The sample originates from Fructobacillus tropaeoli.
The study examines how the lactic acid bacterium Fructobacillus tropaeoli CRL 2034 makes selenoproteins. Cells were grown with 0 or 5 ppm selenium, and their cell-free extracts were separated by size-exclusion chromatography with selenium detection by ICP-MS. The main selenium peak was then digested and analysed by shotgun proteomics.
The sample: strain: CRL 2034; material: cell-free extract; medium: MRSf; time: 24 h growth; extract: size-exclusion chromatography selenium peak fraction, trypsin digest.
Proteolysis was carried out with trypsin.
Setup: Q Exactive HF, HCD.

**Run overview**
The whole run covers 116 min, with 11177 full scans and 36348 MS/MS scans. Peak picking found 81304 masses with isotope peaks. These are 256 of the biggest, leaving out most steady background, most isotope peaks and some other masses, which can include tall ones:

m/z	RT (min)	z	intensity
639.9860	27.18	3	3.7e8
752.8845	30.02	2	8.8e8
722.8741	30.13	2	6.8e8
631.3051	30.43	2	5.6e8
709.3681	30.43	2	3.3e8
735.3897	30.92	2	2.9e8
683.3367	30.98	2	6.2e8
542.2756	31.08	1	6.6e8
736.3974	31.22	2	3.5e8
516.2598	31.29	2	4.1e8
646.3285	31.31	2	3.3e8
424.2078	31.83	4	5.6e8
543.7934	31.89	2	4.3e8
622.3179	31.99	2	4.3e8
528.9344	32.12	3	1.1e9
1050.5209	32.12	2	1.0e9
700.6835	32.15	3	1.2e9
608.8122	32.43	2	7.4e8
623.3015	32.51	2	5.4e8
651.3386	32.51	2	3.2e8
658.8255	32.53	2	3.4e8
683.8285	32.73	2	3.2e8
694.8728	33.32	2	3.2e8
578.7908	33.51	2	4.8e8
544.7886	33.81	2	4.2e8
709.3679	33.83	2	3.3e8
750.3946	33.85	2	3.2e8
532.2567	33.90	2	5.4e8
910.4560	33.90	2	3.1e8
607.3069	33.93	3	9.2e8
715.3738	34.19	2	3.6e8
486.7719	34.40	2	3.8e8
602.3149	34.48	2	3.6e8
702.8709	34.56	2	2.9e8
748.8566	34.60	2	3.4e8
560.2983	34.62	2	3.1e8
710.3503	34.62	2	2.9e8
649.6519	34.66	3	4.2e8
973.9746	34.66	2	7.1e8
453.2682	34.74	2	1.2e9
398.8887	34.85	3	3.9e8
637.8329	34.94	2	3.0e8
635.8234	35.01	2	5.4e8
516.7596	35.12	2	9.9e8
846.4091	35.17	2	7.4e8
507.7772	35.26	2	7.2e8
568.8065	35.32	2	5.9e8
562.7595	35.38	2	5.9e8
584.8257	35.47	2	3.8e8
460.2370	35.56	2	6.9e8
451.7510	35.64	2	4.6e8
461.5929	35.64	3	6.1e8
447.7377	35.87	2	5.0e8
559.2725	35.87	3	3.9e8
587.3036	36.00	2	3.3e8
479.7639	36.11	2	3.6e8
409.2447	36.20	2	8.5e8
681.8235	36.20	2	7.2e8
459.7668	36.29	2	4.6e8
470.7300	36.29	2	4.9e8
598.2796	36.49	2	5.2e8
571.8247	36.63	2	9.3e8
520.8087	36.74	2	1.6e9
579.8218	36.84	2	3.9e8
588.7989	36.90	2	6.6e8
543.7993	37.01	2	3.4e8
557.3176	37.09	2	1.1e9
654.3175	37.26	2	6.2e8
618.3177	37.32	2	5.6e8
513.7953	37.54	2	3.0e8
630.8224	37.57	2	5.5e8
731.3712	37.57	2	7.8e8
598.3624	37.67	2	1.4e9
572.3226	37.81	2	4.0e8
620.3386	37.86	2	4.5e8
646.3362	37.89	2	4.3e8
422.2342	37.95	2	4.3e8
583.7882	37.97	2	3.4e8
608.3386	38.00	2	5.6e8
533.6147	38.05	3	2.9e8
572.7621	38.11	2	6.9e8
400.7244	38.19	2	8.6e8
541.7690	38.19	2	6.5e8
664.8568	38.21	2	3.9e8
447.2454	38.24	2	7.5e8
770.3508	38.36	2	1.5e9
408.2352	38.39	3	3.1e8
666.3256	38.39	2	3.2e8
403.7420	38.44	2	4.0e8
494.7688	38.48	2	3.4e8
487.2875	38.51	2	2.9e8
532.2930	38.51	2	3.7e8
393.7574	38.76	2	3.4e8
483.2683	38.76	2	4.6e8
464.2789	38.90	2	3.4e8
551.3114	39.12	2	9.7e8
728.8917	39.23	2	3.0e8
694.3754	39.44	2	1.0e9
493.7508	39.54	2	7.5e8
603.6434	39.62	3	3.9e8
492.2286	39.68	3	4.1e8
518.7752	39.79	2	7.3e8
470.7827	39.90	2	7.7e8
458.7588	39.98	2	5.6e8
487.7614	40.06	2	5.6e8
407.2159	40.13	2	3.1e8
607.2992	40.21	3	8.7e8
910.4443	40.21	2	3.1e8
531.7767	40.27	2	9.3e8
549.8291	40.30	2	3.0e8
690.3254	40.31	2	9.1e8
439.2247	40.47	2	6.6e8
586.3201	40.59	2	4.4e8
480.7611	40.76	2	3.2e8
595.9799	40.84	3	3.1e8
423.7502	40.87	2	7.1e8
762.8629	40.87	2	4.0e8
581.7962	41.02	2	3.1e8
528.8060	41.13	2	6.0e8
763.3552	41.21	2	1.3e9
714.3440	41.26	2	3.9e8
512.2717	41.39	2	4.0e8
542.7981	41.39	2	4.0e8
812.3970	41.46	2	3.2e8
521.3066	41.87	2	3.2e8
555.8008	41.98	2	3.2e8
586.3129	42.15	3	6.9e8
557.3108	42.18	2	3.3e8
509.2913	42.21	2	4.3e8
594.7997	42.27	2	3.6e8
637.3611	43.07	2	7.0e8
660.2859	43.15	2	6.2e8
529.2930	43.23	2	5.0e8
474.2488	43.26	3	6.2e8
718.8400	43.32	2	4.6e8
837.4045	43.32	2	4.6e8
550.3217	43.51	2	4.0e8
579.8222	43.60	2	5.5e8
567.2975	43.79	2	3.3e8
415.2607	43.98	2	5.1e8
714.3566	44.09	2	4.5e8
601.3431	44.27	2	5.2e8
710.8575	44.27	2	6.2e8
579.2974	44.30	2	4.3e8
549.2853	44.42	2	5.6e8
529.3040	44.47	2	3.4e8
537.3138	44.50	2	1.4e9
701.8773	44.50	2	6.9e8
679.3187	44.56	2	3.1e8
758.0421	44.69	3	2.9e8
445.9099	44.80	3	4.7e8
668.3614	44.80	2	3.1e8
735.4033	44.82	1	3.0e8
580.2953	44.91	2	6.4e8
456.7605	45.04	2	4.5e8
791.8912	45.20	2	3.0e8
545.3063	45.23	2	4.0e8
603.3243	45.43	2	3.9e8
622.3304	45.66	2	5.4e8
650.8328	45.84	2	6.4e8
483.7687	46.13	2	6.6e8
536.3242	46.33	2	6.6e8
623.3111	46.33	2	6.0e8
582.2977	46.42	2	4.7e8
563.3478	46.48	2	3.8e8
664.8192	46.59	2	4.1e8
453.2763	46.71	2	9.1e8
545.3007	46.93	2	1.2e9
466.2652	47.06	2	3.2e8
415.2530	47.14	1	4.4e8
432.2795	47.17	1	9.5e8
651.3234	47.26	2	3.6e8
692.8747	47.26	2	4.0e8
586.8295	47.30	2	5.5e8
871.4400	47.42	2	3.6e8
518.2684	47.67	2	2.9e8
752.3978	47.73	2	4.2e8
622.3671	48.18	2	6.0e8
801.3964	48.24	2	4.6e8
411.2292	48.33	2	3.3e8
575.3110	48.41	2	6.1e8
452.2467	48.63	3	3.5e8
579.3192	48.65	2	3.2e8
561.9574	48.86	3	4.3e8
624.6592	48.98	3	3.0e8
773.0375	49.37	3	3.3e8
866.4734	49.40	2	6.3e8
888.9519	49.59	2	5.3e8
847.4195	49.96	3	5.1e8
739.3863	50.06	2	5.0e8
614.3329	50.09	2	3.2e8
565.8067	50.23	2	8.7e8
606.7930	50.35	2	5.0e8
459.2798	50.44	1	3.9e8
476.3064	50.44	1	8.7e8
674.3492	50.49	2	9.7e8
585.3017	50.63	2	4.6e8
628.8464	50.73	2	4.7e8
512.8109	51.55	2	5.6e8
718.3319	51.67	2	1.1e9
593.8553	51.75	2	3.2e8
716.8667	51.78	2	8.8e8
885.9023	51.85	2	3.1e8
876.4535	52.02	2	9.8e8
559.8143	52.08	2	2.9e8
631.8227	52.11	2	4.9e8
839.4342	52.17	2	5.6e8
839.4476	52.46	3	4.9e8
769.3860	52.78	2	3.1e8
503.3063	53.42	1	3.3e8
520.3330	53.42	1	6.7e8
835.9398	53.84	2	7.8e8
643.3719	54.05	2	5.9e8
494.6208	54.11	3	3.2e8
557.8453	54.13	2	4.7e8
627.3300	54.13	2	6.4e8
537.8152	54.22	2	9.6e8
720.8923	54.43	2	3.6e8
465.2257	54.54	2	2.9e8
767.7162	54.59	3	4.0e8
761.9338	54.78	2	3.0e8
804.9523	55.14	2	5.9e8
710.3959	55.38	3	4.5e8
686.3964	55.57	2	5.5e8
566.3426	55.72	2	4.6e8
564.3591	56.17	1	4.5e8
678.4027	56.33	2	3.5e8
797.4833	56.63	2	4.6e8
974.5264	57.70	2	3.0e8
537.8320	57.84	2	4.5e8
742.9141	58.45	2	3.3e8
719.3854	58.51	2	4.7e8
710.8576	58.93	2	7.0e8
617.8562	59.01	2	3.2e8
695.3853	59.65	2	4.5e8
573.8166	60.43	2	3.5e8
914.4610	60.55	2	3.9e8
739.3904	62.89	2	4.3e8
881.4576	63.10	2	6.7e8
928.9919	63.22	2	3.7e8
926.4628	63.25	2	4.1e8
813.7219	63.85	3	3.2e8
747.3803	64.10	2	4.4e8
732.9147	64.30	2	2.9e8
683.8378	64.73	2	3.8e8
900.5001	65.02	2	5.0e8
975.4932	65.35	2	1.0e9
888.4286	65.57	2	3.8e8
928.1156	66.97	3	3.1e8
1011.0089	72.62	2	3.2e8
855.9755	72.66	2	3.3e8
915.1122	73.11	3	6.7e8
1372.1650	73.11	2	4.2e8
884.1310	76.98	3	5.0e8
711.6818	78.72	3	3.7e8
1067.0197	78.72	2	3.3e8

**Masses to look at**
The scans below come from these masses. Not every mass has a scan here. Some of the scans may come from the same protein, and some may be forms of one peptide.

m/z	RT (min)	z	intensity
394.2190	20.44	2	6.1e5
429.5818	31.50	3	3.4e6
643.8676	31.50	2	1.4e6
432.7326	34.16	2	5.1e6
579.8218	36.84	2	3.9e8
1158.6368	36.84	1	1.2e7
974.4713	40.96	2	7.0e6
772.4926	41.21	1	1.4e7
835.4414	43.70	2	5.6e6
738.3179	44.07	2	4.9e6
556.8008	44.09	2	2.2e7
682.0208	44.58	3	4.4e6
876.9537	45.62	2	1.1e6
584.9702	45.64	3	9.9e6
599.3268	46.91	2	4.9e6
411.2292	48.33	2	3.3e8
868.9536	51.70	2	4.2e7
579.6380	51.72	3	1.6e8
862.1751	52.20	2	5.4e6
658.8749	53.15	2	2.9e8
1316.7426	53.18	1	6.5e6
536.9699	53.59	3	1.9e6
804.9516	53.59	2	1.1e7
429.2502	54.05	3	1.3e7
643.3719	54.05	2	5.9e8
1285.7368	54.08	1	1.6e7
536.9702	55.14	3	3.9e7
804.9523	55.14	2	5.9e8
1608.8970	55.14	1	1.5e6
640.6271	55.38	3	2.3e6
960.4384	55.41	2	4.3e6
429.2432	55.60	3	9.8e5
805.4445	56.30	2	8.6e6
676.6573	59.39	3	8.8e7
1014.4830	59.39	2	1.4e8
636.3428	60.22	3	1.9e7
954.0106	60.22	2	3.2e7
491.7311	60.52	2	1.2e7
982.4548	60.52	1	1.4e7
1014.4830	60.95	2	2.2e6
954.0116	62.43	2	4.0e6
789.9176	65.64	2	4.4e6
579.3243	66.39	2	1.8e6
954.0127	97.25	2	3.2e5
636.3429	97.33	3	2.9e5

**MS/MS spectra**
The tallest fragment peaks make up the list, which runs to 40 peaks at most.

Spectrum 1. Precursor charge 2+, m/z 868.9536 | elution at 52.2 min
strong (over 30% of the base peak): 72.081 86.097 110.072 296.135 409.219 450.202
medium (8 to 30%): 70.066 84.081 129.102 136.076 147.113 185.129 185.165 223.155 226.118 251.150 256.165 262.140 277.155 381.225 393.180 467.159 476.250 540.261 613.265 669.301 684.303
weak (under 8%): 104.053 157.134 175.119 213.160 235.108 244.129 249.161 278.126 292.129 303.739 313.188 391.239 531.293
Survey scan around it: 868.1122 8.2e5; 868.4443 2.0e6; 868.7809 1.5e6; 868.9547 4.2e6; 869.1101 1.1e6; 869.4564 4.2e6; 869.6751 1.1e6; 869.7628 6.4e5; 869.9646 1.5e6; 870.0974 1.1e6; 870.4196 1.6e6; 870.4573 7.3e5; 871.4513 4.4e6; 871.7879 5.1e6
Peptide: TGHIMEVPVGEELIGR (90%)
Assigned peaks:
imm(P)	70.066
imm(V)	72.081
imm(L/I)	86.097
imm(M)	104.053
imm(H)	110.072
y(1)	175.119
internal-HI-CO	223.155
internal-HI	251.150
b(3)-H2O	278.126
b(3)	296.135
a(4)	381.225
b(4)	409.219
b(5)	540.261
b(6)	669.301

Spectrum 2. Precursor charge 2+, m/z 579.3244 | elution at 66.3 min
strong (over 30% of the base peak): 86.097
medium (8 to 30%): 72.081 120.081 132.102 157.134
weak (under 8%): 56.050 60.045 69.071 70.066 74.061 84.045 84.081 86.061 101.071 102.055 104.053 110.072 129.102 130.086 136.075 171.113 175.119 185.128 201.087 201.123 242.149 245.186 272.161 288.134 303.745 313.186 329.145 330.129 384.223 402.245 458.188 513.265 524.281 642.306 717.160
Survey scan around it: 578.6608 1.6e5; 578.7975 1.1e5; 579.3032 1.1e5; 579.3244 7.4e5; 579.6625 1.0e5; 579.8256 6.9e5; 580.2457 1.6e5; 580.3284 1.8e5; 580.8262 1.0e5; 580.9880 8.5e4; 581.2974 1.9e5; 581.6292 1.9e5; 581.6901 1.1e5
Peptide: AIQAEEISALI (99%)
Assigned peaks:
imm(S)	60.045
imm(E-H2O)	84.045
imm(L/I)	86.097
imm(Q)	101.071
imm(E)	102.055
y(1)	132.102
a(2)	157.134
b(2)	185.128
internal-AE	201.087
internal-IS	201.123
internal-IQ	242.149
y(2)	245.186
internal-ISA	272.161
b(3)	313.186
internal-QAE	329.145
internal-AEE	330.129
b(4)	384.223
internal-QAEE	458.188
b(5)	513.265
b(6)	642.306

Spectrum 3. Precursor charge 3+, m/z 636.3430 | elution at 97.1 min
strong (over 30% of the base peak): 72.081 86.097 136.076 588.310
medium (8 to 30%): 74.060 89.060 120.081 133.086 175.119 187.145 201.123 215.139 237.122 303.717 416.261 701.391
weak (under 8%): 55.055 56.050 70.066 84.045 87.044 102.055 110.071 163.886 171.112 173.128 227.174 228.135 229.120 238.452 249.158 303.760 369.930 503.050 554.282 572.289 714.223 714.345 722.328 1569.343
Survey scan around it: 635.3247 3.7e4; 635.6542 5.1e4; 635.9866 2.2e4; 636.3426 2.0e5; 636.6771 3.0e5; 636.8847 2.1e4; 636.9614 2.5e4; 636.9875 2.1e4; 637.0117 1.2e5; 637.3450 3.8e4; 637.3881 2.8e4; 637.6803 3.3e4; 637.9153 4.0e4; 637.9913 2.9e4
Peptide: LTVEEIGTVTYIGDGIAR (90%)
Assigned peaks:
imm(V)	72.081
imm(T)	74.060
imm(E-H2O)	84.045
imm(L/I)	86.097
imm(E)	102.055
imm(Y)	136.076
internal-IG	171.112
internal-TV-CO	173.128
y(1)	175.119
a(2)	187.145
internal-TV	201.123
b(2)	215.139
internal-VE	229.120
y(4)	416.261
b(5)-H2O	554.282
b(5)	572.289
y(6)	588.310
y(7)	701.391

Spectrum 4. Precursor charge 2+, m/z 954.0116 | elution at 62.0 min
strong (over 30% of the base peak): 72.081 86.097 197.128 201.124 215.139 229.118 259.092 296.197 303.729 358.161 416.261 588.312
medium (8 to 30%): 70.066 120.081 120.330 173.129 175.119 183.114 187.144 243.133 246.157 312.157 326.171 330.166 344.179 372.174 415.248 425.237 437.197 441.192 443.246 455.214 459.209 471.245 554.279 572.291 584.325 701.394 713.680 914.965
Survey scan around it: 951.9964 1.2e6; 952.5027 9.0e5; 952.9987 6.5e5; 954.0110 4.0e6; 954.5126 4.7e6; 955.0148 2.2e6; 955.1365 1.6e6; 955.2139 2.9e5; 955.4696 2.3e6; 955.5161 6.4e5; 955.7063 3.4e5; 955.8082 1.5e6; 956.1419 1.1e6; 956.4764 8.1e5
Same neutral mass as scan 3, at another charge, but 35 min earlier. Recurring here: that scan's b(2), b(5), y(1), y(4), y(6) and y(7).
Peptide: LTVEEIGTVTYIGDGIAR (90%)
Assigned peaks:
imm(V)	72.081
imm(L/I)	86.097
internal-TV-CO	173.129
y(1)	175.119
internal-TV-H2O	183.114
a(2)	187.144
b(2)-H2O	197.128
internal-TV	201.124
b(2)	215.139
internal-VE	229.118
internal-EI	243.133
y(2)	246.157
internal-EE	259.092
b(3)-H2O	296.197
internal-TVE-H2O	312.157
internal-TVE	330.166
internal-VEE	358.161
internal-EEI	372.174
y(4)	416.261
b(4)-H2O	425.237
b(4)	443.246
internal-TVEE	459.209
internal-VEEI	471.245
b(5)-H2O	554.279
b(5)	572.291
y(6)	588.312
y(7)	701.394

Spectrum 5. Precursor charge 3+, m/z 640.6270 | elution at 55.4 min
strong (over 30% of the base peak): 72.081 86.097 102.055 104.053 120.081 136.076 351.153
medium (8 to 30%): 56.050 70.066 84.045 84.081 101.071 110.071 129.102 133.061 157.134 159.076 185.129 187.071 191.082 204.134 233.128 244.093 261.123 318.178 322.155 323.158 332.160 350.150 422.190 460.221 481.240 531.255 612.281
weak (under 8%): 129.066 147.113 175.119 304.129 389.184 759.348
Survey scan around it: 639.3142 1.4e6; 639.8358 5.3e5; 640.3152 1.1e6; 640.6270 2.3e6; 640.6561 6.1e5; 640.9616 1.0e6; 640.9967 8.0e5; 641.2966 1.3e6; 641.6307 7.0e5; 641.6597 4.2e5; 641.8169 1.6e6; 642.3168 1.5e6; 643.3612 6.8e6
Peptide: LAPYAGAAMGEEFMYNGK (90%)
Assigned peaks:
imm(P)	70.066
imm(E-H2O)	84.045
imm(K-NH3)	84.081
imm(L/I)	86.097
internal-AG-CO	101.071
imm(E)	102.055
imm(M)	104.053
imm(F)	120.081
internal-AG	129.066
y(1)-H2O	129.102
imm(Y)	136.076
y(1)	147.113
a(2)	157.134
internal-GE-CO	159.076
b(2)	185.129
internal-GE	187.071
y(2)	204.134
internal-PY-CO	233.128
internal-PY	261.123
y(3)	318.178
internal-APY	332.160
internal-PYAG	389.184
internal-PYAGA	460.221
y(4)	481.240
internal-PYAGAA	531.255
y(5)	612.281
y(6)	759.348

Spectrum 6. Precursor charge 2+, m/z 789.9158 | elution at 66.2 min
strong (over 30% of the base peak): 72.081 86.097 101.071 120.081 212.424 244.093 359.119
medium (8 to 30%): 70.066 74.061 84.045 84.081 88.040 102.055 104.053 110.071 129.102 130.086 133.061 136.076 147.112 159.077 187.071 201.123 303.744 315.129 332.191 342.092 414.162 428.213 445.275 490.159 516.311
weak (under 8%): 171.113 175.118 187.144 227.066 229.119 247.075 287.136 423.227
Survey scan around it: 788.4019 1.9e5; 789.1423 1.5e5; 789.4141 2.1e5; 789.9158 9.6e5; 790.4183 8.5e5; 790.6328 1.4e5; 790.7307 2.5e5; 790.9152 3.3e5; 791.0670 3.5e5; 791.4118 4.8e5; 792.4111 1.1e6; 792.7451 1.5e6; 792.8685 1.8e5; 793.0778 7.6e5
Peptide: DQDMIVVYVAIGQK (99%)
Assigned peaks:
imm(V)	72.081
imm(Q-NH3)	84.045
imm(K-NH3)	84.081
imm(L/I)	86.097
a(1)	88.040
imm(Q)	101.071
imm(M)	104.053
y(1)-H2O	129.102
y(1)-NH3	130.086
imm(Y)	136.076
y(1)	147.112
internal-VA	171.113
b(2)-NH3	227.066
b(2)	244.093
internal-DM	247.075
y(3)	332.191
b(3)-NH3	342.092
b(3)	359.119
y(4)	445.275
b(4)	490.159
y(5)	516.311

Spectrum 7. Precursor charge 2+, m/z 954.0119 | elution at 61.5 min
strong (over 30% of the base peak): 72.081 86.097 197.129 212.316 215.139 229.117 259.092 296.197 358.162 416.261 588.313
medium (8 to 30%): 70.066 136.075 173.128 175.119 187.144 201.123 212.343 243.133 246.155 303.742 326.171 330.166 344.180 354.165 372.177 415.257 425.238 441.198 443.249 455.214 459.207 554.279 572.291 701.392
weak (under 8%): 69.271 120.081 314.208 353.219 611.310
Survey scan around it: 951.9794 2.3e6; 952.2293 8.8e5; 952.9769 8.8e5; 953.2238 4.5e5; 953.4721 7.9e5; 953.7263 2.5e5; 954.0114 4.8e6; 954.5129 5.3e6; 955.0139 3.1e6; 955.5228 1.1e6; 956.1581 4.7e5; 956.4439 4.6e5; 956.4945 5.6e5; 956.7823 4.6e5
The same precursor as scan 4. Recurring here: scan 4's b(2), b(4), b(5), y(1), y(2), y(4), y(6) and y(7).
Peptide: LTVEEIGTVTYIGDGIAR (99%)
Assigned peaks:
imm(V)	72.081
imm(L/I)	86.097
imm(Y)	136.075
internal-TV-CO	173.128
y(1)	175.119
a(2)	187.144
b(2)-H2O	197.129
internal-TV	201.123
b(2)	215.139
internal-VE	229.117
internal-EI	243.133
y(2)	246.155
internal-EE	259.092
b(3)-H2O	296.197
b(3)	314.208
internal-TVE	330.166
internal-EEI-H2O	354.165
internal-VEE	358.162
internal-EEI	372.177
a(4)	415.257
y(4)	416.261
b(4)-H2O	425.238
b(4)	443.249
internal-TVEE	459.207
b(5)-H2O	554.279
b(5)	572.291
y(6)	588.313
y(7)	701.392

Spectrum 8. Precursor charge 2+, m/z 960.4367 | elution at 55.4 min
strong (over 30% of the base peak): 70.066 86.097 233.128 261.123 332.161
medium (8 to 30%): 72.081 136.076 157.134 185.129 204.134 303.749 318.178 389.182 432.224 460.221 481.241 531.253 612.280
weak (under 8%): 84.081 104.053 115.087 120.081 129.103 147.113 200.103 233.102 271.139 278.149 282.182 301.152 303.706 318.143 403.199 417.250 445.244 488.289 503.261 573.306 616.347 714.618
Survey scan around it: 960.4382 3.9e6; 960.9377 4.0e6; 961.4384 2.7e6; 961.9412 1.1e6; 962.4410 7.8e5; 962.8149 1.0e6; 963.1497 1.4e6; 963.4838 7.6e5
Same neutral mass as scan 5, in a different charge state and at about the same time. The peaks in common include scan 5's b(2), y(1), y(2), y(3), y(4) and y(5).
Peptide: LAPYAGAAMGEEFMYNGK (99%)
Assigned peaks:
imm(P)	70.066
imm(K-NH3)	84.081
imm(L/I)	86.097
imm(M)	104.053
imm(F)	120.081
y(1)-H2O	129.103
imm(Y)	136.076
y(1)	147.113
a(2)	157.134
b(2)	185.129
internal-AGA	200.103
y(2)	204.134
internal-PY-CO	233.128
internal-PY	261.123
internal-AGAA	271.139
b(3)	282.182
y(3)-NH3	301.152
y(3)	318.178
internal-APY	332.161
internal-PYAG	389.182
internal-APYA	403.199
a(4)	417.250
b(4)	445.244
internal-PYAGA	460.221
y(4)	481.241
internal-PYAGAA	531.253
b(6)	573.306
y(5)	612.280

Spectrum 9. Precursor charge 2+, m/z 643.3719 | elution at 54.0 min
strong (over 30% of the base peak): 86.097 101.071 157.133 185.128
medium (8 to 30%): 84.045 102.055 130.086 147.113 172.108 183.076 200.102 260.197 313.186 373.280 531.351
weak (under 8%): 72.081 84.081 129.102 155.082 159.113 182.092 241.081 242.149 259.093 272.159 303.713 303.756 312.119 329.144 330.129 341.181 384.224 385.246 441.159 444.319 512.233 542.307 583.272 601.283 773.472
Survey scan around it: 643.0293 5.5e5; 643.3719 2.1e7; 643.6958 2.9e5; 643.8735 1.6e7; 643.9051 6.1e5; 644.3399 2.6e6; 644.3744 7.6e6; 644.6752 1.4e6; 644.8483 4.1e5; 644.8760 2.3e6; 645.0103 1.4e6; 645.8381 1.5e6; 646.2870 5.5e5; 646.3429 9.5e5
Relative to scan 2, this peptide measures about 128.10 Da heavier. Recurring here: scan 2's b(2), b(3) and b(4). Shifted by that mass: scan 2's y(1) to 260.197 (y(2) here), y(2) to 373.280 (y(3) here).
Peptide: AIQAEEISALIK (99%)
Assigned peaks:
imm(E-H2O)	84.045
imm(K-NH3)	84.081
imm(L/I)	86.097
imm(Q)	101.071
imm(E)	102.055
y(1)-H2O	129.102
y(1)-NH3	130.086
y(1)	147.113
a(2)	157.133
internal-QA-CO	172.108
b(2)	185.128
internal-QA	200.102
internal-EE-H2O	241.081
internal-IQ	242.149
internal-EE	259.093
y(2)	260.197
internal-ISA	272.159
internal-AEE-H2O	312.119
b(3)	313.186
internal-QAE	329.144
internal-AEE	330.129
y(3)	373.280
b(4)	384.224
internal-ISAL	385.246
y(4)	444.319
y(5)	531.351
y(10)-H2O^2	542.307
y(7)	773.472

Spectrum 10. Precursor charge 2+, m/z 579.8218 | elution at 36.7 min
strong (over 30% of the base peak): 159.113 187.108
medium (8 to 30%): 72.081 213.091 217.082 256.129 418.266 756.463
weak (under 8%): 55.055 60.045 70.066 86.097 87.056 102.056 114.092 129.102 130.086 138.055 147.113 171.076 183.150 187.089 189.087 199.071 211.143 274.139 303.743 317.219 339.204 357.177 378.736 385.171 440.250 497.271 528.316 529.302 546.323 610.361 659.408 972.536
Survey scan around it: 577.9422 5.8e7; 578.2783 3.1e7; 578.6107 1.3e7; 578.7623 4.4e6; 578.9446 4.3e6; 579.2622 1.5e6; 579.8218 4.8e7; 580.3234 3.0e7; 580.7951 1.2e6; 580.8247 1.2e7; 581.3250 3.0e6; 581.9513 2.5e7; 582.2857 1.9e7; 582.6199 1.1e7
Peptide: SVSEPLQTGIK (99%)
Assigned peaks:
a(1)	60.045
imm(P)	70.066
imm(V)	72.081
imm(L/I)	86.097
imm(E)	102.056
y(1)-H2O	129.102
y(1)-NH3	130.086
y(1)	147.113
a(2)	159.113
internal-PL-CO	183.150
b(2)	187.108
internal-SE-CO	189.087
internal-SE-H2O	199.071
internal-PL	211.143
internal-SE	217.082
b(3)-H2O	256.129
b(3)	274.139
y(3)	317.219
internal-PLQ	339.204
y(7)^2	378.736
b(4)-H2O	385.171
y(4)	418.266
internal-PLQT	440.250
internal-PLQTG	497.271
y(5)-H2O	528.316
y(5)-NH3	529.302
y(5)	546.323
y(6)	659.408
y(7)	756.463
y(9)	972.536

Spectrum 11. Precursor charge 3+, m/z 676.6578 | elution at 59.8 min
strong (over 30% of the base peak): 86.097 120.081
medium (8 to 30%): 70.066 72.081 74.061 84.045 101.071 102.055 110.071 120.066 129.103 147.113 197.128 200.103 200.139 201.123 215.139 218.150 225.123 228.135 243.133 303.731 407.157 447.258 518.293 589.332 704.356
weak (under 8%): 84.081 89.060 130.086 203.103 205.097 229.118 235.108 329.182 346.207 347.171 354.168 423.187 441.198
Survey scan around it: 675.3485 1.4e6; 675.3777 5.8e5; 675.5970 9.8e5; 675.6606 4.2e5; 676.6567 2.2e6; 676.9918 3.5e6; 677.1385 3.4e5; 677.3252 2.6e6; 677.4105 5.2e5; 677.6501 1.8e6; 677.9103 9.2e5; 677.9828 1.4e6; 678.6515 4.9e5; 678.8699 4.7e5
Peptide: ELESFAQFGSDLDAATQAK (90%)
Assigned peaks:
y(1)^2	74.061
imm(E-H2O)	84.045
imm(K-NH3)	84.081
imm(L/I)	86.097
imm(Q)	101.071
a(1)	102.055
imm(F)	120.081
y(1)-H2O	129.103
y(1)-NH3	130.086
y(1)	147.113
internal-AQ	200.103
y(2)-H2O	200.139
y(2)-NH3	201.123
internal-FG	205.097
a(2)	215.139
y(2)	218.150
b(2)-H2O	225.123
internal-DL	229.118
internal-SF	235.108
b(2)	243.133
y(3)-NH3	329.182
y(3)	346.207
internal-FAQ	347.171
b(3)-H2O	354.168
internal-FGSD	407.157
b(4)-H2O	441.198
y(4)	447.258
y(5)	518.293
y(6)	589.332
y(7)	704.356

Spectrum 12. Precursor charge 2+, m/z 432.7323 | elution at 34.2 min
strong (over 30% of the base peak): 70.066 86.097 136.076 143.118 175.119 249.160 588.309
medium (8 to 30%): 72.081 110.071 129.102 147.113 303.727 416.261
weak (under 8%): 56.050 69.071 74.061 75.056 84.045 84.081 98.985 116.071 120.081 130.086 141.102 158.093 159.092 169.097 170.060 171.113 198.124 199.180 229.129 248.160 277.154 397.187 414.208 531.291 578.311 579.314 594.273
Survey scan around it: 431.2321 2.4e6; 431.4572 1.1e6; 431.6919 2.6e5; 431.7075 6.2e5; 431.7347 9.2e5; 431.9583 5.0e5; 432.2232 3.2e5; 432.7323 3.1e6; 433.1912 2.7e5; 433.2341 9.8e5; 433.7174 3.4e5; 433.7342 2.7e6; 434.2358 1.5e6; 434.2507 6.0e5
Compared with scan 3, this peptide measures about 1042.56 Da lighter. The peaks in common include scan 3's y(1), y(4) and y(6).
Peptide: YIGDGIAR (98%)
Assigned peaks:
imm(L/I)	86.097
imm(Y)	136.076
internal-IG-CO	143.118
y(1)-NH3	158.093
internal-IG	171.113
y(1)	175.119
y(2)-NH3	229.129
a(2)	249.160
b(2)	277.154
y(4)	416.261
y(5)	531.291
y(6)	588.309

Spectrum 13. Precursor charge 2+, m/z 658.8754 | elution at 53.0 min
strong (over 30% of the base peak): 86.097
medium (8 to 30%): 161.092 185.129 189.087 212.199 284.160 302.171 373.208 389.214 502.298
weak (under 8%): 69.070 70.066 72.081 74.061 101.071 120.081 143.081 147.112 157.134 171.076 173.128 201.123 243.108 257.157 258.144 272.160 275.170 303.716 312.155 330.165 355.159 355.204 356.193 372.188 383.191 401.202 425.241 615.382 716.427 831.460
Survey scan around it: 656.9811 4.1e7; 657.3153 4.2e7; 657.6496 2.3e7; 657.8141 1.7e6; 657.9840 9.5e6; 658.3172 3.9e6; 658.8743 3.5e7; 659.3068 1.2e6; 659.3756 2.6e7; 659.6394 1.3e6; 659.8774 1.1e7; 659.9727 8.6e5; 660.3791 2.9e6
Peptide: TSIAIDTILNQK (99%)
Assigned peaks:
a(1)	74.061
imm(L/I)	86.097
imm(Q)	101.071
y(1)	147.112
internal-IA-CO	157.134
a(2)	161.092
b(2)-H2O	171.076
internal-SI-CO	173.128
internal-IA	185.129
b(2)	189.087
internal-SI	201.123
internal-NQ	243.108
y(2)-NH3	258.144
internal-SIA	272.160
y(2)	275.170
b(3)-H2O	284.160
b(3)	302.171
internal-IDT-H2O	312.155
internal-IDT	330.165
internal-LNQ	356.193
y(3)-NH3	372.188
b(4)	373.208
y(3)	389.214
internal-AIDT	401.202
y(4)	502.298
y(5)	615.382
y(6)	716.427
y(7)	831.460

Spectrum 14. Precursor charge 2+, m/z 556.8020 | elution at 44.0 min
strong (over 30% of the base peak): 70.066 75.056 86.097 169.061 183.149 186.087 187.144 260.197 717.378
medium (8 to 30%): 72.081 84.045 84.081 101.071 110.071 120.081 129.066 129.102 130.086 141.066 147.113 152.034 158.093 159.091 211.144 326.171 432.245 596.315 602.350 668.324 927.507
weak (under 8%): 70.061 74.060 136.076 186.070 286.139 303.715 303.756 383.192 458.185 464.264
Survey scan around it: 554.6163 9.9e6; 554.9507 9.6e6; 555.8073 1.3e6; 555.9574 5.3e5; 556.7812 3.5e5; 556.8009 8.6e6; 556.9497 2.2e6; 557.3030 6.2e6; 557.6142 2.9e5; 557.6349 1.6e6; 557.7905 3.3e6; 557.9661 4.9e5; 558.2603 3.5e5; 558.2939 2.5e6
Peptide: GQPIDGLGDLK (99%)
Assigned peaks:
imm(P)	70.066
imm(Q-NH3)	84.045
imm(K-NH3)	84.081
imm(L/I)	86.097
imm(Q)	101.071
y(1)-H2O	129.102
y(1)-NH3	130.086
y(1)	147.113
a(2)	158.093
b(2)-NH3	169.061
internal-PI-CO	183.149
b(2)	186.087
internal-PI	211.144
y(2)	260.197
internal-IDG	286.139
internal-PID	326.171
internal-PIDG	383.192
y(4)	432.245
y(9)^2	464.264
y(6)	602.350
y(7)	717.378
y(9)	927.507

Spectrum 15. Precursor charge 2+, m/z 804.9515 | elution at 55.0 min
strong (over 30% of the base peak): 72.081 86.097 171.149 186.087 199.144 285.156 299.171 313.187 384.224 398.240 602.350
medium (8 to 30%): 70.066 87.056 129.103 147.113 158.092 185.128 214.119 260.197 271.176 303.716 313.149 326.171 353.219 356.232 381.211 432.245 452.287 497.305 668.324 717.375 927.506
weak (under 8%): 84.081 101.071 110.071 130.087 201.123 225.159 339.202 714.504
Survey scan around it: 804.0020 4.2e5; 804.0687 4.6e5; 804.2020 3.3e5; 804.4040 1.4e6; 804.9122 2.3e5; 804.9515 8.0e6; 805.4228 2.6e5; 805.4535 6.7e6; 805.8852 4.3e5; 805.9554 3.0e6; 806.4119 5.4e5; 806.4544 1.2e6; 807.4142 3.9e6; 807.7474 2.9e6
Compared with scan 14, the neutral mass is about 496.30 Da heavier. Recurring here: that scan's y(1), y(2), y(4), y(6), y(7) and y(9).
Peptide: VVNALGQPIDGLGDLK (99%)
Assigned peaks:
imm(P)	70.066
imm(V)	72.081
imm(K-NH3)	84.081
imm(L/I)	86.097
imm(N)	87.056
imm(Q)	101.071
y(1)-H2O	129.103
y(1)-NH3	130.087
y(1)	147.113
internal-NA-CO	158.092
a(2)	171.149
internal-AL	185.128
internal-NA	186.087
b(2)	199.144
internal-VN	214.119
y(2)	260.197
internal-VNA	285.156
internal-NAL	299.171
b(3)	313.187
internal-PID	326.171
internal-QPI	339.202
a(4)	356.232
b(4)	384.224
internal-VNAL	398.240
y(4)	432.245
b(5)	497.305
y(6)	602.350
y(7)	717.375
y(9)	927.506

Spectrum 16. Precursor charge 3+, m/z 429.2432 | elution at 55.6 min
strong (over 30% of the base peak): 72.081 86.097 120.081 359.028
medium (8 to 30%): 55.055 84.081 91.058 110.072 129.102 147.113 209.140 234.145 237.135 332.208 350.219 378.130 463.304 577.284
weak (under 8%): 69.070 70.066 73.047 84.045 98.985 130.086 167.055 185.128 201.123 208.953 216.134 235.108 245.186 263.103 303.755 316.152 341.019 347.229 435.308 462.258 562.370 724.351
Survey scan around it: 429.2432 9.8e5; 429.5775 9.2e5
Peptide: HVLIVFDDLSK (99%)
Assigned peaks:
imm(V)	72.081
imm(K-NH3)	84.081
imm(L/I)	86.097
imm(H)	110.072
imm(F)	120.081
y(1)-H2O	129.102
y(1)-NH3	130.086
y(1)	147.113
internal-LS	201.123
a(2)	209.140
y(2)-H2O	216.134
y(2)	234.145
internal-FD-CO	235.108
b(2)	237.135
internal-FD	263.103
internal-DLS	316.152
b(3)-H2O	332.208
y(3)	347.229
b(3)	350.219
internal-FDD	378.130
a(4)	435.308
y(4)	462.258
b(4)	463.304
b(5)	562.370
y(5)	577.284
y(6)	724.351

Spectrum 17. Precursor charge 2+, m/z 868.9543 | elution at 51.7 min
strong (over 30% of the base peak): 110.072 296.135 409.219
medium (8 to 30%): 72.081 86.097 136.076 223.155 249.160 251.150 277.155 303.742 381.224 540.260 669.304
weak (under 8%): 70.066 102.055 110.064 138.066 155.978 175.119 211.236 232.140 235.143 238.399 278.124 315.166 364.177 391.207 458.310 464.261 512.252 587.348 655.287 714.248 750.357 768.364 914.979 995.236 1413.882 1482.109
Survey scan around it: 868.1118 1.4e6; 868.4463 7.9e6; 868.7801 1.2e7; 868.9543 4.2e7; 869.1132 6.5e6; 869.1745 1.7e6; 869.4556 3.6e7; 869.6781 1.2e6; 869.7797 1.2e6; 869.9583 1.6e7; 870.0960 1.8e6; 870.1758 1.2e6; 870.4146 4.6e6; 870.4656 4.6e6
The same precursor as scan 1 and at about the same time. The peaks in common include that scan's b(3), b(4), b(5), b(6) and y(1).
Peptide: TGHIMEVPVGEELIGR (99%)
Assigned peaks:
imm(P)	70.066
imm(V)	72.081
imm(L/I)	86.097
imm(E)	102.055
imm(H)	110.072
y(1)	175.119
internal-HI-CO	223.155
y(2)	232.140
internal-HI	251.150
b(3)-H2O	278.124
b(3)	296.135
a(4)	381.224
b(4)-H2O	391.207
b(4)	409.219
y(4)	458.310
b(5)	540.260
y(5)	587.348
b(6)	669.304
b(7)-H2O	750.357
b(7)	768.364

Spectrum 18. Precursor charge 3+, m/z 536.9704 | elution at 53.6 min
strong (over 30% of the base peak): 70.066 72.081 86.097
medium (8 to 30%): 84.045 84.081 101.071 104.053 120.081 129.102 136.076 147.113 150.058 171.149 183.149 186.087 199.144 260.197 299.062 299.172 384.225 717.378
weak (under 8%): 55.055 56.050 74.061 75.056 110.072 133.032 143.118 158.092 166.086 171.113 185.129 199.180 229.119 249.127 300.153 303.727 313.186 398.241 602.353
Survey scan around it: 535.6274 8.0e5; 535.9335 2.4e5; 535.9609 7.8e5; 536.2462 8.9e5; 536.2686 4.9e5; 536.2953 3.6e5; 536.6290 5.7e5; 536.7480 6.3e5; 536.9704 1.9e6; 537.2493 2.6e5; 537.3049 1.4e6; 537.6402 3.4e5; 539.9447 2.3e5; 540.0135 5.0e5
Same neutral mass as scan 15, in a different charge state. Recurring here: scan 15's b(2), b(3), b(4), y(1), y(2), y(6) and y(7).
Peptide: VVNALGQPIDGLGDLK (90%)
Assigned peaks:
imm(P)	70.066
imm(V)	72.081
y(1)^2	74.061
imm(Q-NH3)	84.045
imm(K-NH3)	84.081
imm(L/I)	86.097
imm(Q)	101.071
y(1)-H2O	129.102
internal-LG-CO	143.118
y(1)	147.113
internal-NA-CO	158.092
internal-LG	171.113
a(2)	171.149
internal-AL	185.129
internal-NA	186.087
b(2)	199.144
internal-ID	229.119
y(2)	260.197
internal-NAL	299.172
b(3)	313.186
b(4)	384.225
internal-VNAL	398.241
y(6)	602.353
y(7)	717.378

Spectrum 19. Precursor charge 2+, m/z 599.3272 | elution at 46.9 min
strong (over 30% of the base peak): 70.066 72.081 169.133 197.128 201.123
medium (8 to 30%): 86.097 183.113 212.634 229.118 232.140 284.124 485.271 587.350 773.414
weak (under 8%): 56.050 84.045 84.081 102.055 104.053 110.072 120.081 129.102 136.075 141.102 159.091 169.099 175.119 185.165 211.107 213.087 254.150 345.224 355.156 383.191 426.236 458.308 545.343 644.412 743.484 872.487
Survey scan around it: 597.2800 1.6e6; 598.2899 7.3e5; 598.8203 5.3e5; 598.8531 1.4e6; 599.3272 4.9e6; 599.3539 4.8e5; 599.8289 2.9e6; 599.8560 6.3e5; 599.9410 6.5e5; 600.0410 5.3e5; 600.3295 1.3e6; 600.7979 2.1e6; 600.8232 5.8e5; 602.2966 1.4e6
Relative to scan 17, the neutral mass is about 539.25 Da lighter. Shared peaks include that scan's y(1), y(2), y(4) and y(5).
Peptide: EVPVGEELIGR (99%)
Assigned peaks:
imm(P)	70.066
imm(V)	72.081
imm(E-H2O)	84.045
imm(L/I)	86.097
a(1)	102.055
internal-VP-CO	169.133
y(1)	175.119
internal-VP	197.128
a(2)	201.123
b(2)-H2O	211.107
b(2)	229.118
y(2)	232.140
internal-PVG	254.150
y(3)	345.224
internal-PVGE	383.191
y(4)	458.308
y(9)^2	485.271
y(5)	587.350
y(7)	773.414
y(8)	872.487

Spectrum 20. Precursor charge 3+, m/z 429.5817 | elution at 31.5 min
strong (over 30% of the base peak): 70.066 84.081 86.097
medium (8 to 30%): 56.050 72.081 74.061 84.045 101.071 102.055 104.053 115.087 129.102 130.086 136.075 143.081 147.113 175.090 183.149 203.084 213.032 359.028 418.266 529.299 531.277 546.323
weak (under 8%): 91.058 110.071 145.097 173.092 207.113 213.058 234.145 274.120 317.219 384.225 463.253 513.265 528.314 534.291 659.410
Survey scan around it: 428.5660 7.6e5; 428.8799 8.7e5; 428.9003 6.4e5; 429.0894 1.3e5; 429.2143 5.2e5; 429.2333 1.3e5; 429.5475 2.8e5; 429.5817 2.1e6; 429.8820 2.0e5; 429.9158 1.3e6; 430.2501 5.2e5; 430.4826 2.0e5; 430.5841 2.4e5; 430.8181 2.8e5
Against scan 10, this peptide measures about 128.09 Da heavier. The peaks in common include that scan's y(1), y(3), y(4), y(5) and y(6).
Peptide: KSVSEPLQTGIK (99%)
Assigned peaks:
imm(P)	70.066
imm(V)	72.081
y(1)^2	74.061
imm(E-H2O)	84.045
imm(K-NH3)	84.081
imm(L/I)	86.097
imm(Q)	101.071
imm(E)	102.055
y(1)-H2O	129.102
y(1)-NH3	130.086
y(1)	147.113
y(3)	317.219
b(4)-H2O	384.225
y(4)	418.266
b(5)-H2O	513.265
y(5)-H2O	528.314
y(5)-NH3	529.299
b(5)	531.277
y(5)	546.323
y(6)	659.410

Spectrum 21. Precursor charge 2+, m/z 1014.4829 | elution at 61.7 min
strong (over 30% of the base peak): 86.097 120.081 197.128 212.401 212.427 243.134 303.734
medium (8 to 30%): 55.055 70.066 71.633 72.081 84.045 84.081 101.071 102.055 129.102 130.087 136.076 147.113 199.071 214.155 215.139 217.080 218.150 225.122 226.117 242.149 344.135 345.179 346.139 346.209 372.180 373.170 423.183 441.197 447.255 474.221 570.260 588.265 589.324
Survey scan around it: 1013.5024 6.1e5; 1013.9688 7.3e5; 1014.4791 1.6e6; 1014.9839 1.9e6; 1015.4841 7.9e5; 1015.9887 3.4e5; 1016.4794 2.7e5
The same neutral mass as scan 11, in a different charge state, but 2 min later. Recurring here: that scan's b(2), y(1), y(2), y(3), y(4) and y(6).
Peptide: ELESFAQFGSDLDAATQAK (90%)
Assigned peaks:
imm(E-H2O)	84.045
imm(K-NH3)	84.081
imm(L/I)	86.097
imm(Q)	101.071
a(1)	102.055
imm(F)	120.081
y(1)-H2O	129.102
y(1)-NH3	130.087
y(1)	147.113
a(2)	215.139
y(2)	218.150
b(2)-H2O	225.122
b(2)	243.134
y(3)	346.209
b(3)	372.180
internal-GSDL	373.170
b(4)-H2O	441.197
y(4)	447.255
b(5)-H2O	588.265
y(6)	589.324

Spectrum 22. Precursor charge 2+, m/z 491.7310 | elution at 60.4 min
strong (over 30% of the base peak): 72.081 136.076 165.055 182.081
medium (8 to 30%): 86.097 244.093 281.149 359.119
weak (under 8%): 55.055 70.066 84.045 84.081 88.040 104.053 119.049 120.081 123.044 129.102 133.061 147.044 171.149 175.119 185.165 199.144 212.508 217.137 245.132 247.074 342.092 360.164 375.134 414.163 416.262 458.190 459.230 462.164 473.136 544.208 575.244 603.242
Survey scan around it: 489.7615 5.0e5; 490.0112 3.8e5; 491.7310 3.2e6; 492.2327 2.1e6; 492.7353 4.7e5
Peptide: DQDMIVVY (95%)
Assigned peaks:
imm(V)	72.081
imm(Q-NH3)	84.045
imm(L/I)	86.097
a(1)	88.040
imm(M)	104.053
imm(Y)	136.076
internal-VV-CO	171.149
y(1)	182.081
internal-VV	199.144
internal-MI-CO	217.137
b(2)	244.093
internal-MI	245.132
internal-DM	247.074
y(2)	281.149
b(3)-NH3	342.092
b(3)	359.119
internal-QDM	375.134
internal-DMIV	459.230
b(4)-NH3	473.136
b(5)	603.242

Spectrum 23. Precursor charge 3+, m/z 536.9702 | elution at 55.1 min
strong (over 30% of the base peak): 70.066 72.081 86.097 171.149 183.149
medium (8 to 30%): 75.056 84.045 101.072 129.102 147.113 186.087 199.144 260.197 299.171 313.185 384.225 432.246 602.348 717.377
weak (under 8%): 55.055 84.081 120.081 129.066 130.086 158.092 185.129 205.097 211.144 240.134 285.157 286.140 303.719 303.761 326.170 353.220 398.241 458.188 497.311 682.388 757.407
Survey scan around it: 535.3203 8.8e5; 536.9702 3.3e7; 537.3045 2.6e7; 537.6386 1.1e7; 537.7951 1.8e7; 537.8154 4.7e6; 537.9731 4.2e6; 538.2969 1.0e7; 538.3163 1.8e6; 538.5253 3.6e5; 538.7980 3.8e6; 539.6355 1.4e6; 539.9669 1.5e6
The same neutral mass as scan 15, in a different charge state and at about the same time. The peaks in common include that scan's b(3), b(4), b(5), y(1), y(2), y(4), y(6) and y(7).
Peptide: VVNALGQPIDGLGDLK (99%)
Assigned peaks:
imm(P)	70.066
imm(V)	72.081
imm(Q-NH3)	84.045
imm(K-NH3)	84.081
imm(L/I)	86.097
imm(Q)	101.072
y(1)-H2O	129.102
y(1)-NH3	130.086
y(1)	147.113
internal-NA-CO	158.092
a(2)	171.149
internal-PI-CO	183.149
internal-AL	185.129
internal-NA	186.087
b(2)	199.144
internal-PI	211.144
y(2)	260.197
internal-VNA	285.157
internal-IDG	286.140
internal-NAL	299.171
b(3)	313.185
internal-PID	326.170
b(4)	384.225
internal-VNAL	398.241
y(4)	432.246
b(5)	497.311
y(6)	602.348
b(7)	682.388
y(7)	717.377

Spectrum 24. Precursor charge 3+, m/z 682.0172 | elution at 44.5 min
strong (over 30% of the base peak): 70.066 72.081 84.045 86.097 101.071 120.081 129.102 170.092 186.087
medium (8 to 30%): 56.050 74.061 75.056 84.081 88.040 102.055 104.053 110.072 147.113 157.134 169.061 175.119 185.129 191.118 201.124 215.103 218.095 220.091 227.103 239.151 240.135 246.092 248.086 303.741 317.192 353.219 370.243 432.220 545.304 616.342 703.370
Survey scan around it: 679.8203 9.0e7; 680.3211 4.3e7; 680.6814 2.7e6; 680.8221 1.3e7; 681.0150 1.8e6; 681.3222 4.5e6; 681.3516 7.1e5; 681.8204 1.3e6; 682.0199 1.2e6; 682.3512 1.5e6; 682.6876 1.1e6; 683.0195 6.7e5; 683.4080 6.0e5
Peptide: QKLPEGQQVAFDSAIDAAR (90%)
Assigned peaks:
imm(P)	70.066
imm(V)	72.081
imm(E-H2O)	84.045
imm(K-NH3)	84.081
imm(L/I)	86.097
imm(D)	88.040
a(1)	101.071
imm(E)	102.055
b(2)-H2O^2	120.081
internal-AI-CO	157.134
y(1)	175.119
internal-AI	185.129
internal-GQ	186.087
internal-PE	227.103
b(2)-H2O	239.151
b(2)-NH3	240.135
y(3)	317.192
b(3)-NH3	353.219
b(3)	370.243
y(4)	432.220
y(5)	545.304
y(6)	616.342
y(7)	703.370

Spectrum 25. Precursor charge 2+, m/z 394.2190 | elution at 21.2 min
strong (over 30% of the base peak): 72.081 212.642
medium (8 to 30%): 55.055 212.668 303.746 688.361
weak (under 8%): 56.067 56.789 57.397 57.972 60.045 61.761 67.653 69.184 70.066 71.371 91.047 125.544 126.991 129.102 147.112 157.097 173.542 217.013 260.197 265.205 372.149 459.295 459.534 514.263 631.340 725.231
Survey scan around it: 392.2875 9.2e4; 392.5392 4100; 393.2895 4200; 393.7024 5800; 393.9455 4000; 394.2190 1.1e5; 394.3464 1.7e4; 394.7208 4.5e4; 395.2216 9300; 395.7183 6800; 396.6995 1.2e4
Peptide: VGGDAQIK (99%)
Assigned peaks:
imm(V)	72.081
a(2)	129.102
y(1)	147.112
b(2)	157.097
y(2)	260.197
internal-GDAQ	372.149
y(4)	459.295
y(6)	631.340
y(7)	688.361

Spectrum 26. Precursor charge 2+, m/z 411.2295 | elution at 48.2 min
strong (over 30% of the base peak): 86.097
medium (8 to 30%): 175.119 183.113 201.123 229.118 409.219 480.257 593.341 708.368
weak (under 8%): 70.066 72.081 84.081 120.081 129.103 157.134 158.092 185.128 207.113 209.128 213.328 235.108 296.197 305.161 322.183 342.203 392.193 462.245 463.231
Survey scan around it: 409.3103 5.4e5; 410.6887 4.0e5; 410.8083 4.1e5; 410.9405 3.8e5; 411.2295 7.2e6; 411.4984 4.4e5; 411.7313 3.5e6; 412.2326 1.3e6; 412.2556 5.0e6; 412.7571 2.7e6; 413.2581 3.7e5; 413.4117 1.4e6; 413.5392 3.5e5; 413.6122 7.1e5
Peptide: LDLASFR (99%)
Assigned peaks:
imm(L/I)	86.097
imm(F)	120.081
internal-LA-CO	157.134
y(1)-NH3	158.092
y(1)	175.119
internal-LA	185.128
a(2)	201.123
internal-SF-CO	207.113
b(2)	229.118
internal-SF	235.108
y(2)-NH3	305.161
b(3)	342.203
y(3)-NH3	392.193
y(3)	409.219
y(4)-H2O	462.245
y(4)-NH3	463.231
y(4)	480.257
y(5)	593.341
y(6)	708.368

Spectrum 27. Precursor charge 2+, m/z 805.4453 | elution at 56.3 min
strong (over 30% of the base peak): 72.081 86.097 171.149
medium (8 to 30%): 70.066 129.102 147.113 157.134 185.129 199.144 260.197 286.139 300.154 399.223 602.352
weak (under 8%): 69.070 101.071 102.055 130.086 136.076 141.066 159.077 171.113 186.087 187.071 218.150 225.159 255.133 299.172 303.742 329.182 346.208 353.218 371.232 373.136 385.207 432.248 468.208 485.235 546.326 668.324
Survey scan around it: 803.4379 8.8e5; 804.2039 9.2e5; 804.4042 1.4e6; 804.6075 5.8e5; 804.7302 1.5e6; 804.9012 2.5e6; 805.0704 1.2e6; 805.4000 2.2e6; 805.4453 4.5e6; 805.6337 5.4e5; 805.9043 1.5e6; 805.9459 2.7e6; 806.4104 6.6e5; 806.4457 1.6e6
Compared with scan 18, the neutral mass is about 0.99 Da heavier. The peaks in common include scan 18's b(2), y(1), y(2) and y(6). Shifted by that mass: scan 18's b(4) to 385.207.
Peptide: VVN[+0.9840]ALGQPIDGLGDLK (55%)
Assigned peaks:
imm(P)	70.066
imm(V)	72.081
imm(L/I)	86.097
imm(Q)	101.071
y(1)-H2O	129.102
y(1)-NH3	130.086
y(1)	147.113
internal-AL-CO	157.134
internal-N[+0.9840]A-CO	159.077
internal-LG	171.113
a(2)	171.149
internal-AL	185.129
internal-GQ	186.087
internal-N[+0.9840]A	187.071
b(2)	199.144
y(2)	260.197
internal-VN[+0.9840]A	286.139
internal-LGQ	299.172
internal-N[+0.9840]AL	300.154
b(4)	385.207
internal-VN[+0.9840]AL	399.223
y(4)	432.248
y(6)	602.352

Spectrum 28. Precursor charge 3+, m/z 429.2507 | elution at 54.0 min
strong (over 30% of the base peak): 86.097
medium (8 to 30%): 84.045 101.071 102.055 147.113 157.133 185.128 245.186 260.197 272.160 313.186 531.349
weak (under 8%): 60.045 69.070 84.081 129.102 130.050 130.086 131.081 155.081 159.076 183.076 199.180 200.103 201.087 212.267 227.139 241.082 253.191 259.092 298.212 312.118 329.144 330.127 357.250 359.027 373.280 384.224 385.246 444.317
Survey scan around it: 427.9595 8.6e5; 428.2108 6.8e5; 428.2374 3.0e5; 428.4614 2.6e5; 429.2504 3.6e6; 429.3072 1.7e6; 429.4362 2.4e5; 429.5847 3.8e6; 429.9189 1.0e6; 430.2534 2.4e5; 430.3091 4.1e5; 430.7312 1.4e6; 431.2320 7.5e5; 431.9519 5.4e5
Same neutral mass as scan 9, at another charge and at about the same time. Shared peaks include scan 9's b(2), b(3), b(4), y(1), y(2), y(3), y(4) and y(5).
Peptide: AIQAEEISALIK (99%)
Assigned peaks:
imm(S)	60.045
imm(E-H2O)	84.045
imm(K-NH3)	84.081
imm(L/I)	86.097
imm(Q)	101.071
imm(E)	102.055
y(1)-H2O	129.102
y(1)-NH3	130.086
internal-SA-CO	131.081
y(1)	147.113
a(2)	157.133
internal-SA	159.076
internal-AE-H2O	183.076
b(2)	185.128
internal-QA	200.103
internal-AE	201.087
internal-EE-H2O	241.082
internal-EE	259.092
y(2)	260.197
internal-ISA	272.160
internal-ALI	298.212
internal-AEE-H2O	312.118
b(3)	313.186
internal-QAE	329.144
internal-AEE	330.127
y(3)	373.280
b(4)	384.224
internal-ISAL	385.246
y(4)	444.317
y(5)	531.349

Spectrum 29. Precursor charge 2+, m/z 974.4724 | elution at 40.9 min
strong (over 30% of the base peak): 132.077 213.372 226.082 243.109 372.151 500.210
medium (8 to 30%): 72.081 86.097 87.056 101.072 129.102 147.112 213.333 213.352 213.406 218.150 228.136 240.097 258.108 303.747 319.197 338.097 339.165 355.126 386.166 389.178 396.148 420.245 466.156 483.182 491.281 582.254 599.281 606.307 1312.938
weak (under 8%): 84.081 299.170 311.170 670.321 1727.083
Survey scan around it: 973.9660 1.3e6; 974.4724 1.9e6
Peptide: NQEQVALQTVDDDATTAK isolated at M+1 (99%)
Assigned peaks:
imm(V)	72.081
imm(K-NH3)	84.081
imm(L/I)	86.097
a(1)	87.056
imm(Q)	101.072
y(1)-H2O	129.102
y(1)	147.112
y(2)	218.150
b(2)-NH3	226.082
internal-QV	228.136
internal-QE-H2O	240.097
b(2)	243.109
internal-QE	258.108
internal-QVA	299.170
y(3)	319.197
b(3)-NH3	355.126
b(3)	372.151
internal-QEQ	386.166
y(4)	420.245
b(4)-NH3	483.182
y(5)	491.281
b(4)	500.210
b(5)-NH3	582.254
b(5)	599.281
y(6)	606.307
b(6)	670.321

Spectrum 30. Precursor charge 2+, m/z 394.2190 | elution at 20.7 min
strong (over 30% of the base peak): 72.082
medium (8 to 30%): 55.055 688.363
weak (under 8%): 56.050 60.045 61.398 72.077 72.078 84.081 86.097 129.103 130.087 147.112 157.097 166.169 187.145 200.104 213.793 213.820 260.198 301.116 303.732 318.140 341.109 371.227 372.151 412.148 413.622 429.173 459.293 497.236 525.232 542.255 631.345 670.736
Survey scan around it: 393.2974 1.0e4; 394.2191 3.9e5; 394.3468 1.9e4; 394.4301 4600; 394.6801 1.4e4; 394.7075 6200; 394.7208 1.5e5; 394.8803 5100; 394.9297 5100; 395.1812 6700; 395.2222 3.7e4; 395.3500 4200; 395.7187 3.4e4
Same precursor as scan 25 and at about the same time. The peaks in common include scan 25's b(2), y(1), y(2), y(4), y(6) and y(7).
Peptide: VGGDAQIK (99%)
Assigned peaks:
imm(V)	72.082
imm(K-NH3)	84.081
imm(L/I)	86.097
a(2)	129.103
y(1)-NH3	130.087
y(1)	147.112
b(2)	157.097
internal-AQ	200.104
y(2)	260.198
internal-GGDA	301.116
y(3)-NH3	371.227
internal-GDAQ	372.151
y(4)	459.293
y(6)	631.345
y(7)	688.363

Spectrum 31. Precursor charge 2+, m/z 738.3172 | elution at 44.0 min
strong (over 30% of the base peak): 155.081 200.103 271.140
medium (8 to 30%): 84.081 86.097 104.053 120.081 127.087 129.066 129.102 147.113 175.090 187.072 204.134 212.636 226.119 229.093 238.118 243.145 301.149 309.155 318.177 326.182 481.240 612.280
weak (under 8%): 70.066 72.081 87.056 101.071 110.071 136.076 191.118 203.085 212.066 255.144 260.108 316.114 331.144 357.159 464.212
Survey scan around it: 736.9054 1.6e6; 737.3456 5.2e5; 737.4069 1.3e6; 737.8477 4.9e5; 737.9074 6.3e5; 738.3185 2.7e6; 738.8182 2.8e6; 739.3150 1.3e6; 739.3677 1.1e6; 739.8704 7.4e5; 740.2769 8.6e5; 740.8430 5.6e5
Relative to scan 8, this peptide measures about 444.24 Da lighter. Shared peaks include scan 8's y(1), y(2), y(3), y(4) and y(5). Moved by the same mass: that scan's b(6) to 129.066 (b(2) here).
Peptide: AGAAMGEEFMYNGK (99%)
Assigned peaks:
imm(K-NH3)	84.081
imm(N)	87.056
a(2)	101.071
imm(M)	104.053
imm(F)	120.081
b(2)	129.066
y(1)-H2O	129.102
imm(Y)	136.076
y(1)	147.113
internal-AM-CO	175.090
internal-GE	187.072
b(3)	200.103
internal-AM	203.085
y(2)	204.134
a(4)	243.145
internal-AMG	260.108
b(4)	271.140
y(3)-NH3	301.149
internal-GEE	316.114
y(3)	318.177
internal-GAAM	331.144
y(4)-NH3	464.212
y(4)	481.240
y(5)	612.280

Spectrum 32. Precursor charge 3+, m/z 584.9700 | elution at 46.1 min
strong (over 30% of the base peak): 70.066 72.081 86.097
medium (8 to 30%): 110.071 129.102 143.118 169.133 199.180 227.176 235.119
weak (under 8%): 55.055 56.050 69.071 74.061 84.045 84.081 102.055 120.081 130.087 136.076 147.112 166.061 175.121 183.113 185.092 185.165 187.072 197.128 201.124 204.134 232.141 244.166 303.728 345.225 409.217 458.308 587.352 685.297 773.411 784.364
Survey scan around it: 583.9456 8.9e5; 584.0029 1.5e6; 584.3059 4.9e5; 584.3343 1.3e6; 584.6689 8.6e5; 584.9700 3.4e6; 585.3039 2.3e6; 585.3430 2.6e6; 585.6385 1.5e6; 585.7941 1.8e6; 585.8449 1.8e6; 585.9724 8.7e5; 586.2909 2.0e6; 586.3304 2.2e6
Against scan 17, this peptide measures about 15.99 Da heavier. The peaks in common include that scan's b(4), y(1), y(2), y(4) and y(5). Shifted by that mass: that scan's b(6) to 685.297, b(7) to 784.364.
Peptide: TGHIM[+15.9949]EVPVGEELIGR (99%)
Assigned peaks:
imm(P)	70.066
imm(V)	72.081
a(1)	74.061
imm(E-H2O)	84.045
imm(L/I)	86.097
imm(E)	102.055
imm(H)	110.071
internal-VP-CO	169.133
y(1)	175.121
internal-GE	187.072
internal-VP	197.128
internal-LI-CO	199.180
internal-LI	227.176
y(2)	232.141
y(3)	345.225
b(4)	409.217
y(4)	458.308
y(5)	587.352
b(6)	685.297
y(7)	773.411
b(7)	784.364

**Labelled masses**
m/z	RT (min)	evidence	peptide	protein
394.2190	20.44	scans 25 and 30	VGGDAQIK	atpA
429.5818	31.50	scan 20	KSVSEPLQTGIK	atpA
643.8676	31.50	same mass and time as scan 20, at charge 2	KSVSEPLQTGIK	atpA
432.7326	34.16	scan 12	YIGDGIAR	atpA
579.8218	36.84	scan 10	SVSEPLQTGIK	atpA
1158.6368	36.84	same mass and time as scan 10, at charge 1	SVSEPLQTGIK	atpA
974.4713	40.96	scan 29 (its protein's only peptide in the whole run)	NQEQVALQTVDDDATTAK isolated at M+1	Uncharacterized protein (A0A3F3GW52) (rests on one peptide)
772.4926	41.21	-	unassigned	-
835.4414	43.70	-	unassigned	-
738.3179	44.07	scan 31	AGAAMGEEFMYNGK	atpA
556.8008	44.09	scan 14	GQPIDGLGDLK	atpA
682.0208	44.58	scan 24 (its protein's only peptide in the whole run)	QKLPEGQQVAFDSAIDAAR	Uncharacterized protein (A0A3F3GW52) (rests on one peptide)
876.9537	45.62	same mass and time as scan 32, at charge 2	TGHIM[+15.9949]EVPVGEELIGR	atpA
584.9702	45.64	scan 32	TGHIM[+15.9949]EVPVGEELIGR	atpA
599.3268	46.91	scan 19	EVPVGEELIGR	atpA
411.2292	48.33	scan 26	LDLASFR	atpA
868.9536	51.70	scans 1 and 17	TGHIMEVPVGEELIGR	atpA
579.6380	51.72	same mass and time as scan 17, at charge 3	TGHIMEVPVGEELIGR	atpA
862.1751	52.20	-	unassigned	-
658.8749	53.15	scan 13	TSIAIDTILNQK	atpA
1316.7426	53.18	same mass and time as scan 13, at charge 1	TSIAIDTILNQK	atpA
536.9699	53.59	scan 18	VVNALGQPIDGLGDLK	atpA
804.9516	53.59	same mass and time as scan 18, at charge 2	VVNALGQPIDGLGDLK	atpA
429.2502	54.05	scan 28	AIQAEEISALIK	atpA
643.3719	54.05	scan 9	AIQAEEISALIK	atpA
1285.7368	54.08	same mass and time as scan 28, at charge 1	AIQAEEISALIK	atpA
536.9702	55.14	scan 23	VVNALGQPIDGLGDLK	atpA
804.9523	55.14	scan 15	VVNALGQPIDGLGDLK	atpA
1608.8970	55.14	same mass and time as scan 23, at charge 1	VVNALGQPIDGLGDLK	atpA
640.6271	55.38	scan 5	LAPYAGAAMGEEFMYNGK	atpA
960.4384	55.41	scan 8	LAPYAGAAMGEEFMYNGK	atpA
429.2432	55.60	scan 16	HVLIVFDDLSK	atpA
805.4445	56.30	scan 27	VVN[+0.9840]ALGQPIDGLGDLK (uncertain)	atpA, if the peptide is right
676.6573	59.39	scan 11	ELESFAQFGSDLDAATQAK	atpA
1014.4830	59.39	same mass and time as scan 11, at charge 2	ELESFAQFGSDLDAATQAK	atpA
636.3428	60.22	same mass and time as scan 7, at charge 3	LTVEEIGTVTYIGDGIAR	atpA
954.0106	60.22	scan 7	LTVEEIGTVTYIGDGIAR	atpA
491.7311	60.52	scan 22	DQDMIVVY	atpA
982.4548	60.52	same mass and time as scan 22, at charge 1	DQDMIVVY	atpA
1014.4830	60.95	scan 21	ELESFAQFGSDLDAATQAK	atpA
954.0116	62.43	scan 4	LTVEEIGTVTYIGDGIAR	atpA
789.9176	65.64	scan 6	DQDMIVVYVAIGQK	atpA
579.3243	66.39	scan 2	AIQAEEISALI	atpA
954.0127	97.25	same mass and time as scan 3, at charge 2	LTVEEIGTVTYIGDGIAR	atpA
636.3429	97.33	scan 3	LTVEEIGTVTYIGDGIAR	atpA

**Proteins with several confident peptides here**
- Scans 1, 2, 3, 4, 5, 6, 7, 8, 9, 10, 11, 12, 13, 14, 15, 16, 17, 18, 19, 20, 21, 22, 23, 25, 26, 28, 30, 31 and 32: 19 peptides of ATP synthase subunit alpha (atpA, A0A3F3HG85). These scans cover residues 2-13, 23-40, 91-122, 140-151, 176-201, 237-265, 366-373 and 384-409 of its 504 residues. Scan 27 may belong here too.
- Scans 24 and 29: 2 peptides of Uncharacterized protein (FTRO_0010580, A0A3F3GW52). These scans cover residues 198-234 of its 381 residues.